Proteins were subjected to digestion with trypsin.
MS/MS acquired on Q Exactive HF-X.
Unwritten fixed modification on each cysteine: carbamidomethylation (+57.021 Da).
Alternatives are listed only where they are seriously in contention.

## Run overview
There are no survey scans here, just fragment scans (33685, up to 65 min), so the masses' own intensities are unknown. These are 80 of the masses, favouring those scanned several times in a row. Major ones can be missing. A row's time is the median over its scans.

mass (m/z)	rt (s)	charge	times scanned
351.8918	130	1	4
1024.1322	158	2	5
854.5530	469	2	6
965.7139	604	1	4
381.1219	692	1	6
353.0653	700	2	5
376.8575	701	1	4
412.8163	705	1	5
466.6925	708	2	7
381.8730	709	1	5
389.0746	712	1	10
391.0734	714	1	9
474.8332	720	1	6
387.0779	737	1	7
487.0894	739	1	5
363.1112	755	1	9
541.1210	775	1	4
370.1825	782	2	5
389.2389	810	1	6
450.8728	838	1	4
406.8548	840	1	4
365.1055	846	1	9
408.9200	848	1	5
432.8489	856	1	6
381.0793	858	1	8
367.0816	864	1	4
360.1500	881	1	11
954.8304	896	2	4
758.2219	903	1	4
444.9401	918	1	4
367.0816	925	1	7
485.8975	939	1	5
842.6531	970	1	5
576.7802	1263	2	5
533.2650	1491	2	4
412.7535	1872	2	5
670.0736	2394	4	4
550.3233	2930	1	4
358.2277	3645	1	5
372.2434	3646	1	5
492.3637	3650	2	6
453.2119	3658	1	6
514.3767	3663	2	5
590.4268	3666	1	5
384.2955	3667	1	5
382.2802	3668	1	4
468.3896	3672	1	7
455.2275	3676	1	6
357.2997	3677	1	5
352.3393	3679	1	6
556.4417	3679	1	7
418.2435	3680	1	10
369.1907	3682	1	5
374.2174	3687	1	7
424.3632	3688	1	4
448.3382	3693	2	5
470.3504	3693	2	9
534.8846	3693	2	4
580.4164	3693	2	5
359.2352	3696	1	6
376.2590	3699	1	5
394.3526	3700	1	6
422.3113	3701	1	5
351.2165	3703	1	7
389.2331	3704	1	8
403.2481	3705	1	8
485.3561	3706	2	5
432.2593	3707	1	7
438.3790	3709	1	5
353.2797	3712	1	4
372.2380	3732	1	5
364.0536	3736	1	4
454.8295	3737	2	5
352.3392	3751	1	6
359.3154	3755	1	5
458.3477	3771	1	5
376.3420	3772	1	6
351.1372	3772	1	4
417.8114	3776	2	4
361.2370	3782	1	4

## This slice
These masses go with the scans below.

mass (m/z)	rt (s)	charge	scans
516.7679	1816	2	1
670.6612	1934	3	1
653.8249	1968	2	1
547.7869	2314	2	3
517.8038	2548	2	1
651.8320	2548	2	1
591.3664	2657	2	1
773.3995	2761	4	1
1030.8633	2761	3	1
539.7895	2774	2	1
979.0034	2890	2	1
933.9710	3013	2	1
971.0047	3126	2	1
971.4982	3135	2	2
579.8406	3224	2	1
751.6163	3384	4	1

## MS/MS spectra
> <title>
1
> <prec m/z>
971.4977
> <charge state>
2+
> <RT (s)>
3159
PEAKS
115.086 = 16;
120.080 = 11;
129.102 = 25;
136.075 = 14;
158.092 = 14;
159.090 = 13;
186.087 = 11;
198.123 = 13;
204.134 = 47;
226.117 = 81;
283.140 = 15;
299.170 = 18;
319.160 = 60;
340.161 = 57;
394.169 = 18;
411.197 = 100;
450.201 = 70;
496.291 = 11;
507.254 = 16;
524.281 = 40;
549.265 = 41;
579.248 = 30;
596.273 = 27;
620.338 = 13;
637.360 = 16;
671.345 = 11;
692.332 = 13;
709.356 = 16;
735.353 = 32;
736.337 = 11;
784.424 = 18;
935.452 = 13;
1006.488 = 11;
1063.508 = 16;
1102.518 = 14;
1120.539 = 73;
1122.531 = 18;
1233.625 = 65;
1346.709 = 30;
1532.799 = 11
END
Peak assignments:
204.134: y2
319.160: y3
450.201: y4
549.265: y5
735.353: y6
935.452: y8
1006.488: y9
1063.508: y10
1120.539: y11
1233.625: y12
1346.709: y13
186.087: b2
283.140: b3
411.197: b4
596.273: b6
709.356: b7
129.102: y1-H2O
1102.518: y11-H2O
394.169: b4-NH3
579.248: b6-NH3
692.332: b7-NH3
158.092: a2
198.123: int. PQ-CO
226.117: int. PQ
299.170: int. NAI
340.161: int. PQN
524.281: int. PQNAI
637.360: int. PQNAII
159.090: imm. W
Rank 1: NAPQNAIIGGASLWVMN[+0.9840]GK
ID confidence: 99%

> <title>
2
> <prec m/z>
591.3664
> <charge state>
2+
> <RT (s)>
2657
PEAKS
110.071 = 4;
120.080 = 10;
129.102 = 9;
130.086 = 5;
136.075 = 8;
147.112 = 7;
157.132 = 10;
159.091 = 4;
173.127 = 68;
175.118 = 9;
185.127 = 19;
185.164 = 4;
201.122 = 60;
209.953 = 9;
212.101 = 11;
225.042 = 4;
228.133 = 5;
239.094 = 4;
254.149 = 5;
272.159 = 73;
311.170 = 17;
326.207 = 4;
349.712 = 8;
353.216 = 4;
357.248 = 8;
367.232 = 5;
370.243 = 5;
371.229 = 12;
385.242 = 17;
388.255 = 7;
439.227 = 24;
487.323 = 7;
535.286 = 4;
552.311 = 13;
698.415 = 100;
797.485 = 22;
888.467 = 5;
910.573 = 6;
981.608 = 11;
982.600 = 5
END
Peak assignments:
147.112: y1
388.255: y3
487.323: y4
698.415: y6
349.712: y6++
797.485: y7
910.573: y8
981.608: y9
201.122: b2
272.159: b3
385.242: b4
129.102: y1-H2O
130.086: y1-NH3
370.243: y3-H2O
371.229: y3-NH3
254.149: b3-H2O
367.232: b4-H2O
173.127: a2
357.248: a4
157.132: int. LA-CO
185.127: int. LA
212.101: int. PN
228.133: int. VQ
311.170: int. VPN
439.227: int. PNVQ
552.311: int. PNVQI
Rank 1: SLALVPNVQIK
ID confidence: 99%

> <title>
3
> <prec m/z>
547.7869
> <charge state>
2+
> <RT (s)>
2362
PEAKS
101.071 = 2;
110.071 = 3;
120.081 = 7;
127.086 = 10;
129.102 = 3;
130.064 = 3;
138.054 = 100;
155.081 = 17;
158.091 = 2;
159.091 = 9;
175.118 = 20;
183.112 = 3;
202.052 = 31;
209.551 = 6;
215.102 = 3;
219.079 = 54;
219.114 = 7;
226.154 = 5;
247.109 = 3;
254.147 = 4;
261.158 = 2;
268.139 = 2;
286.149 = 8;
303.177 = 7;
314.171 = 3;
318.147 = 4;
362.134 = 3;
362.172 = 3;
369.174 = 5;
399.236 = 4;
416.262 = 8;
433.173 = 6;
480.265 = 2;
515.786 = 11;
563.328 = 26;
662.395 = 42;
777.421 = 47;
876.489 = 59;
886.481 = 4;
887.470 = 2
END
Peak assignments:
175.118: y1
303.177: y2
416.262: y3
563.328: y4
662.395: y5
777.421: y6
876.489: y7
219.079: b2
318.147: b3
433.173: b4
158.091: y1-NH3
286.149: y2-NH3
399.236: y3-NH3
155.081: b2-CH4SO
254.147: b3-CH4SO
369.174: b4-CH4SO
515.786: precursor-CH4SO++
215.102: int. VD
219.114: int. M[+15.9949]V-CO
247.109: int. M[+15.9949]V
261.158: int. FL
314.171: int. VDV
362.134: int. M[+15.9949]VD
362.172: int. DVF
101.071: imm. Q
120.081: imm. F
Rank 1: AM[+15.9949]VDVFLQR
ID confidence: 99%

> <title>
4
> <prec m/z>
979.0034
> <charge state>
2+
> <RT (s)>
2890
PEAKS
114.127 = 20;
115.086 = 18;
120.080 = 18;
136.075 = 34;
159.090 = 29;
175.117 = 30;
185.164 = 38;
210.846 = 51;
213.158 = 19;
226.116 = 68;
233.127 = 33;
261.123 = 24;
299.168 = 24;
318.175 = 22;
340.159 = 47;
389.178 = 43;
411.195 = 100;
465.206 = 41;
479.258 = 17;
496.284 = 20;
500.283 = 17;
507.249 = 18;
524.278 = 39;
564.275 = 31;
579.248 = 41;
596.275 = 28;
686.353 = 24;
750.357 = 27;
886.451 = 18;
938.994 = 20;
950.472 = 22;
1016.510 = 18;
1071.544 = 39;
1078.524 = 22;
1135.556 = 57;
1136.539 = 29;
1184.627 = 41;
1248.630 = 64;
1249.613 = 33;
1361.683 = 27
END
Compared with scan 1, the neutral mass is about 15.01 Da heavier. The peaks in common include scan 1's b4 and b6. Shifted by that mass: that scan's y4 to 465.206, y5 to 564.275, y6 to 750.357, y8 to 950.472, y10 to 1078.524.
Peak assignments:
318.175: y3
465.206: y4
564.275: y5
750.357: y6
950.472: y8
1078.524: y10
1135.556: y11
1248.630: y12
886.451: y17++
411.195: b4
596.275: b6
686.353: y6-CH4SO
1071.544: y11-CH4SO
1184.627: y12-CH4SO
579.248: b6-NH3
299.168: int. NAI
340.159: int. PQN
524.278: int. PQNAI
159.090: imm. W
Rank 1: NAPQNAIIGGASLWVM[+15.9949]NGK
ID confidence: 99%

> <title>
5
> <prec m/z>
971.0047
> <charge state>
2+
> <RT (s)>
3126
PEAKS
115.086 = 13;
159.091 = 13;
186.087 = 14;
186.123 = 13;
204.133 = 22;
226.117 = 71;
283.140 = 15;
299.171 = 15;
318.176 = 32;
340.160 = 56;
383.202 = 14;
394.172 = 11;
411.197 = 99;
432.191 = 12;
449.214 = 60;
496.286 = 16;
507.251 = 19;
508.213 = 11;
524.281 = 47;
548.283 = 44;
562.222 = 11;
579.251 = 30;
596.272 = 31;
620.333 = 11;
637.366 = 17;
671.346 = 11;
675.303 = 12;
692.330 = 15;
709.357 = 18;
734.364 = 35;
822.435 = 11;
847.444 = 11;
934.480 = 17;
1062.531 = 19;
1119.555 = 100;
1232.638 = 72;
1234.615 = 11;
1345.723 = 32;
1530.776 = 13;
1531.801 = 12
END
Relative to scan 1, the neutral mass is about 0.99 Da lighter. Shared peaks include scan 1's b2, b3, b4, b6, b7 and y2. Moved by the same mass: scan 1's y3 to 318.176, y4 to 449.214, y5 to 548.283, y6 to 734.364, y8 to 934.480.
Peak assignments:
204.133: y2
318.176: y3
449.214: y4
548.283: y5
734.364: y6
847.444: y7
934.480: y8
1062.531: y10
1119.555: y11
1232.638: y12
1345.723: y13
186.087: b2
283.140: b3
411.197: b4
596.272: b6
709.357: b7
822.435: b8
186.123: y2-H2O
432.191: y4-NH3
394.172: b4-NH3
508.213: b5-NH3
579.251: b6-NH3
692.330: b7-NH3
383.202: a4
226.117: int. PQ
299.171: int. NAI
340.160: int. PQN
524.281: int. PQNAI
637.366: int. PQNAII
159.091: imm. W
Rank 1: NAPQNAIIGGASLWVMNGK
ID confidence: 99%

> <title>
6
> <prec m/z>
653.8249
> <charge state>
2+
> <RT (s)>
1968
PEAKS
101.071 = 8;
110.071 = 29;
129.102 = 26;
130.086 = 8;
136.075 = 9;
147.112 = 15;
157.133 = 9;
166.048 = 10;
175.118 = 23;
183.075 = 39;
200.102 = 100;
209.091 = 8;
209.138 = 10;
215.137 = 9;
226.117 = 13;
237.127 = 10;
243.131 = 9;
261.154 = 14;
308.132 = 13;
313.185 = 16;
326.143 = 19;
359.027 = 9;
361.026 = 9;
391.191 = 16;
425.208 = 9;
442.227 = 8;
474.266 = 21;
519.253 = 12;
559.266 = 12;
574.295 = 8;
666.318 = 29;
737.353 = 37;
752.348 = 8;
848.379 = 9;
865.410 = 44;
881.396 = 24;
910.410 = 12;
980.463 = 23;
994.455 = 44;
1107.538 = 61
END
Peak assignments:
175.118: y1
391.191: y3
519.253: y4
666.318: y5
737.353: y6
865.410: y7
994.455: y8
1107.538: y9
200.102: b2
313.185: b3
442.227: b4
848.379: y7-NH3
183.075: b2-NH3
215.137: int. LE-CO
243.131: int. LE
101.071: imm. Q
Rank 1: AQLEQAFQSER
ID confidence: 99%

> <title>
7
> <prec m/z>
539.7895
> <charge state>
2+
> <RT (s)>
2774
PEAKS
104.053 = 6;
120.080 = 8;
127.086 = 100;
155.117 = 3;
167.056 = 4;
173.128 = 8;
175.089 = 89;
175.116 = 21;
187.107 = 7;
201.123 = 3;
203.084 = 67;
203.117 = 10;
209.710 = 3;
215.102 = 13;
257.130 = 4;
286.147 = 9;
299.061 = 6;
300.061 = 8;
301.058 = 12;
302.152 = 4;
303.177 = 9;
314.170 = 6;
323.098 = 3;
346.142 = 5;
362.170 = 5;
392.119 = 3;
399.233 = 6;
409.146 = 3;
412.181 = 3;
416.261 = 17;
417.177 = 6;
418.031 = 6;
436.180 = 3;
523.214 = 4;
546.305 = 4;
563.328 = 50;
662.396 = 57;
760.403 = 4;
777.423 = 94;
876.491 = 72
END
Relative to scan 3, the neutral mass is about 15.99 Da lighter. Recurring here: that scan's y1, y2, y3, y4, y5, y6 and y7. Shifted by that mass: scan 3's b2 to 203.084, b3 to 302.152, b4 to 417.177.
Peak assignments:
175.116: y1
303.177: y2
416.261: y3
563.328: y4
662.396: y5
777.423: y6
876.491: y7
203.084: b2
302.152: b3
417.177: b4
286.147: y2-NH3
399.233: y3-NH3
546.305: y4-NH3
760.403: y6-NH3
175.089: a2
187.107: int. VD-CO
215.102: int. VD
314.170: int. VDV
346.142: int. MVD
362.170: int. DVF
104.053: imm. M
120.080: imm. F
Rank 1: AMVDVFLQR
ID confidence: 99%

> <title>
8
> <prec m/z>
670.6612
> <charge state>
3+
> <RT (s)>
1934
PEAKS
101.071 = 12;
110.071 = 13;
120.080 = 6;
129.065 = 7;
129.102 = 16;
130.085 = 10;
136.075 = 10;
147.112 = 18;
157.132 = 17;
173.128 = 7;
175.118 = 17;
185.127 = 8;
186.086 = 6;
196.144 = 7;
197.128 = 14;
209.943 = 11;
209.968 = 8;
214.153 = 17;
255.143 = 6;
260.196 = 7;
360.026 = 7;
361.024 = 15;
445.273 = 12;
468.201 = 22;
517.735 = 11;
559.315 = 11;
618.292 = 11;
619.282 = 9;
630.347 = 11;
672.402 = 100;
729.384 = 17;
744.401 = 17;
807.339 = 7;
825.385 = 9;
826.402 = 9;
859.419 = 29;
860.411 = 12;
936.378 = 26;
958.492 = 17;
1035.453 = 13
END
Peak assignments:
147.112: y1
260.196: y2
445.273: y4
559.315: y5
630.347: y6
744.401: y7
859.419: y8
958.492: y9
129.102: y1-H2O
130.085: y1-NH3
618.292: b5-H2O
619.282: b5-NH3
807.339: b7-NH3
936.378: b8-NH3
468.201: b8-H2O++
1035.453: b9-NH3
517.735: b9-H2O++
101.071: a1
214.153: a2
186.086: int. NA
110.071: imm. H
Rank 1: QIEQHMGEVVDNANGQLK
ID confidence: 90%

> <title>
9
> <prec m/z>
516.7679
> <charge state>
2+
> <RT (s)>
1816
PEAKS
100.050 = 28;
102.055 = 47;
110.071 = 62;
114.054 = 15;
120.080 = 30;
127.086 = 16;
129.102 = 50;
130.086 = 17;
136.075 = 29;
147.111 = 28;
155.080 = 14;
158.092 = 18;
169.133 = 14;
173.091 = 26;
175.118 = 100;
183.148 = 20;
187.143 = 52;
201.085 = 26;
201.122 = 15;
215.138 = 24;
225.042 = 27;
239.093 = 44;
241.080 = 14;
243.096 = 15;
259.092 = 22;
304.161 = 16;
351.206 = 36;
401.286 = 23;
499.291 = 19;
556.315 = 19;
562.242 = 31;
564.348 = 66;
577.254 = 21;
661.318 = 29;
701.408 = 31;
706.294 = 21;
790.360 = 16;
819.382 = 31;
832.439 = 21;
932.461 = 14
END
Peak assignments:
175.118: y1
401.286: y3
564.348: y4
701.408: y5
351.206: y5++
832.439: y6
201.085: b2
158.092: y1-NH3
173.091: a2
102.055: imm. E
110.071: imm. H
136.075: imm. Y
Rank 1: AEMHYILR
ID confidence: 99%

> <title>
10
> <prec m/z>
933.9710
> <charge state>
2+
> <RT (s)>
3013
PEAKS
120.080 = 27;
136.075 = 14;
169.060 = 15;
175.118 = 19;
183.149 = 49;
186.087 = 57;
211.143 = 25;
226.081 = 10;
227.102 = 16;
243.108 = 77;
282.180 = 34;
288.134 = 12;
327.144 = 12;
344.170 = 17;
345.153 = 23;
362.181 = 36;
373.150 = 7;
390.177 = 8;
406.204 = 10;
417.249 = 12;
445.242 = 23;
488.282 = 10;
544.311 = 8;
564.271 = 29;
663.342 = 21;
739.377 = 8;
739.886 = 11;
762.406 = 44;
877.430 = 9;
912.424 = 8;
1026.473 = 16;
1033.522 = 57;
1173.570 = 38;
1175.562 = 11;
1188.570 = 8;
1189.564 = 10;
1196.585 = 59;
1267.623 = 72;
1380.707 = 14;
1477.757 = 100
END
Peak assignments:
175.118: y1
406.204: y4
564.271: y6
663.342: y7
762.406: y8
877.430: y9
1033.522: y11
1196.585: y12
1267.623: y13
1380.707: y14
1477.757: y15
739.377: y15++
186.087: b2
243.108: b3
390.177: b4
169.060: b2-NH3
226.081: b3-NH3
373.150: b4-NH3
362.181: a4
183.149: int. PI-CO
211.143: int. PI
282.180: int. PIA
445.242: int. PIAY
544.311: int. PIAYV
120.080: imm. F
136.075: imm. Y
739.886: y15++ 13C
Rank 1: GQGFPIAYVGDVVGTGSSR
ID confidence: 99%

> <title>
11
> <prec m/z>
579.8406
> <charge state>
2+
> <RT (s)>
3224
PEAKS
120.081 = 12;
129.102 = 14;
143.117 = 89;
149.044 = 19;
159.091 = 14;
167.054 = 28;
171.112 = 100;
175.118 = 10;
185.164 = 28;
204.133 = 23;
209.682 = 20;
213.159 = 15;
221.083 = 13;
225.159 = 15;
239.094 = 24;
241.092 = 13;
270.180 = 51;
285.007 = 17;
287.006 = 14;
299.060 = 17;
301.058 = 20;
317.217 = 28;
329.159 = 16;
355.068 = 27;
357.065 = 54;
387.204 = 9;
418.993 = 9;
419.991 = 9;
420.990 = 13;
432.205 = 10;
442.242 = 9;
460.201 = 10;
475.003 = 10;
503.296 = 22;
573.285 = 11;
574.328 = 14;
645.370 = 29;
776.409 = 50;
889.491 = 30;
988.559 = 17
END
Peak assignments:
204.133: y2
317.217: y3
503.296: y4
574.328: y5
645.370: y6
776.409: y7
889.491: y8
988.559: y9
171.112: b2
270.180: b3
129.102: y1-H2O
143.117: a2
185.164: int. VL-CO
213.159: int. VL
329.159: int. AAW
387.204: int. LMAA
442.242: int. AAWL
460.201: int. MAAW
159.091: imm. W
Rank 1: AVVLMAAWLGK
ID confidence: 99%

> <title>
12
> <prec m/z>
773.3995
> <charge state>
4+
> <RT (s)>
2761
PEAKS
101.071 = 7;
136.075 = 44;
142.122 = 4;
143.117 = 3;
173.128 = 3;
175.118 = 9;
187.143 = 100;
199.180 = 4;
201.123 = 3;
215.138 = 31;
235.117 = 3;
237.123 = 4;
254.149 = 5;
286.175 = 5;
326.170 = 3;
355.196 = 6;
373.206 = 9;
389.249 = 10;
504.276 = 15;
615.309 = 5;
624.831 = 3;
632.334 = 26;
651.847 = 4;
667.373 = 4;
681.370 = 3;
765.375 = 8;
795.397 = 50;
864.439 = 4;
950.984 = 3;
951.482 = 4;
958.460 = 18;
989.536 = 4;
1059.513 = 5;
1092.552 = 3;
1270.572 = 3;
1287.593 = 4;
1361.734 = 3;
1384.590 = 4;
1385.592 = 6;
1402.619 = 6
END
Peak assignments:
175.118: y1
389.249: y3
504.276: y4
632.334: y5
795.397: y6
958.460: y7
1059.513: y8
1287.593: y11
1402.619: y12
215.138: b2
286.175: b3
373.206: b4
615.309: y5-NH3
1270.572: y11-NH3
1385.592: y12-NH3
355.196: b4-H2O
187.143: a2
173.128: int. SL-CO
201.123: int. SL
235.117: int. PH
101.071: imm. Q
136.075: imm. Y
Rank 1: TIASLTPHLDKGDILIDGGNTYYQDTIR
ID confidence: 90%

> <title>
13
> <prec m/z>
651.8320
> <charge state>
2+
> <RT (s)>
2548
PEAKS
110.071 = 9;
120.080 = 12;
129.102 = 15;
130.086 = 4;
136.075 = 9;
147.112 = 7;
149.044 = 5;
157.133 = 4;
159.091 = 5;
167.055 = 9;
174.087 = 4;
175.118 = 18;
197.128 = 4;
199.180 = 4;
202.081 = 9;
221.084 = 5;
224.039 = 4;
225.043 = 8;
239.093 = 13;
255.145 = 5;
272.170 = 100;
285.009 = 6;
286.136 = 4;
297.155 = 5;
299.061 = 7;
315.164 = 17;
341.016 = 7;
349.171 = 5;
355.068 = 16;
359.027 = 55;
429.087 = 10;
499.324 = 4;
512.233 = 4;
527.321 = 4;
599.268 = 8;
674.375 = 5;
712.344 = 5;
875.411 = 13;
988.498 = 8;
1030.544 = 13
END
Peak assignments:
147.112: y1
349.171: y3
512.233: y4
599.268: y5
712.344: y6
875.411: y7
988.498: y8
202.081: b2
315.164: b3
129.102: y1-H2O
130.086: y1-NH3
297.155: b3-H2O
174.087: a2
136.075: imm. Y
Rank 1: NSLIYLSYSDK
ID confidence: 99%

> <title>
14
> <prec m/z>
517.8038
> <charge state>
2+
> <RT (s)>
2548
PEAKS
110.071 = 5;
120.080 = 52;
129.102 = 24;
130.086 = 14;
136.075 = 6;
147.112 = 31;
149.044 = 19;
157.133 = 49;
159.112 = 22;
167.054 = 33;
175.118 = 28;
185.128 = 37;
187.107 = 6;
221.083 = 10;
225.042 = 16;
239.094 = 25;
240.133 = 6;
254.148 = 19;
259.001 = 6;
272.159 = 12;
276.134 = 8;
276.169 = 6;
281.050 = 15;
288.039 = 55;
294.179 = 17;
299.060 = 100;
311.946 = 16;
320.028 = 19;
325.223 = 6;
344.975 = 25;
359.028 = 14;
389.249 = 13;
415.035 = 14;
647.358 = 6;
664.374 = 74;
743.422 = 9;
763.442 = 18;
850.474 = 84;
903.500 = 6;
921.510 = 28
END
Peak assignments:
175.118: y1
389.249: y3
664.374: y5
763.442: y6
850.474: y7
921.510: y8
185.128: b2
272.159: b3
903.500: y8-H2O
254.148: b3-H2O
157.133: a2
159.112: int. SV-CO
187.107: int. SV
276.134: int. FQ
120.080: imm. F
Rank 1: LASVFQTLR
ID confidence: 99%

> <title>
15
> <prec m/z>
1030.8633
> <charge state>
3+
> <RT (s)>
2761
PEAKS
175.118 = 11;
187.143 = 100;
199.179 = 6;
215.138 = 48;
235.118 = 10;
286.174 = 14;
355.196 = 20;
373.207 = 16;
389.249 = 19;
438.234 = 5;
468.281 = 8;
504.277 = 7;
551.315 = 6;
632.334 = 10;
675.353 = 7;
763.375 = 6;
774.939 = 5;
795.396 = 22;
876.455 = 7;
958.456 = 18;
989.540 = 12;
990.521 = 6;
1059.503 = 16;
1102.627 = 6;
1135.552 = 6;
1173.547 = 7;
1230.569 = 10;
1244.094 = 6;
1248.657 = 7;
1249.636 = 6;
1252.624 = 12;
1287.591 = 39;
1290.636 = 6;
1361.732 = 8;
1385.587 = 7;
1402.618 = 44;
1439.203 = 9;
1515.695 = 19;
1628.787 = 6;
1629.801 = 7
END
Same neutral mass as scan 12, at another charge and at about the same time. Recurring here: that scan's y3, y4, y5, y6, y7, y8, y11 and y12.
Peak assignments:
175.118: y1
389.249: y3
504.277: y4
632.334: y5
795.396: y6
958.456: y7
1059.503: y8
1173.547: y9
1230.569: y10
1287.591: y11
1402.618: y12
1515.695: y13
1628.787: y14
1135.552: y20++
1252.624: y22++
215.138: b2
286.174: b3
373.207: b4
675.353: b13++
1385.587: y12-NH3
1244.094: y22-NH3++
355.196: b4-H2O
468.281: b5-H2O
187.143: a2
235.118: int. PH
1629.801: y14 13C
Rank 1: TIASLTPHLDKGDILIDGGNTYYQDTIR
ID confidence: 99%

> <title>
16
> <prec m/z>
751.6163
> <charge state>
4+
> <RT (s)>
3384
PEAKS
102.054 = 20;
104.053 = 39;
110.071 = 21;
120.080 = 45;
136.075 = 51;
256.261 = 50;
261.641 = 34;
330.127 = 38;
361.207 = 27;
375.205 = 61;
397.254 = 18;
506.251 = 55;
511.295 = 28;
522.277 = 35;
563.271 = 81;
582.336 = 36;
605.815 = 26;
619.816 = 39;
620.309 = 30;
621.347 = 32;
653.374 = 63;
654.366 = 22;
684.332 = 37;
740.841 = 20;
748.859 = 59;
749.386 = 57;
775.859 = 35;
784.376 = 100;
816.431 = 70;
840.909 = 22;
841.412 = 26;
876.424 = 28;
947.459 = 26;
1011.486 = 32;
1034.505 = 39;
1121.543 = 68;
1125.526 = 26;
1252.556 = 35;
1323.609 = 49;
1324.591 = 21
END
Peak assignments:
397.254: y3
511.295: y4
582.336: y5
653.374: y6
816.431: y7
947.459: y8
1034.505: y9
1121.543: y10
1252.556: y11
1323.609: y12
522.277: b4
261.641: b4++
621.347: b5
749.386: b6
375.205: b6++
1011.486: b8
506.251: b8++
1125.526: b9
563.271: b9++
619.816: b10++
684.332: b11++
748.859: b12++
784.376: b13++
840.909: b14++
876.424: b15++
775.859: b13-NH3++
330.127: int. EEA
102.054: imm. E
104.053: imm. M
110.071: imm. H
120.080: imm. F
136.075: imm. Y
841.412: b14++ 13C
Rank 1: HRLDVQFDNIEEAIAMSSMYAANHLK
ID confidence: 99%

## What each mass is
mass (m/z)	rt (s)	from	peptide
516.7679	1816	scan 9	AEMHYILR
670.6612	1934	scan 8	QIEQHMGEVVDNANGQLK
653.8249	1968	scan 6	AQLEQAFQSER
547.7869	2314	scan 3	AM[+15.9949]VDVFLQR
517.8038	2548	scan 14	LASVFQTLR
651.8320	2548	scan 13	NSLIYLSYSDK
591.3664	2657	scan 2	SLALVPNVQIK
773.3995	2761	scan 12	TIASLTPHLDKGDILIDGGNTYYQDTIR
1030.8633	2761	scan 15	TIASLTPHLDKGDILIDGGNTYYQDTIR
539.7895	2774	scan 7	AMVDVFLQR
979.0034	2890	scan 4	NAPQNAIIGGASLWVM[+15.9949]NGK
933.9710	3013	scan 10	GQGFPIAYVGDVVGTGSSR
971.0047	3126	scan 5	NAPQNAIIGGASLWVMNGK
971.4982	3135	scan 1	NAPQNAIIGGASLWVMN[+0.9840]GK
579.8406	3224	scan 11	AVVLMAAWLGK
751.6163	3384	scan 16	HRLDVQFDNIEEAIAMSSMYAANHLK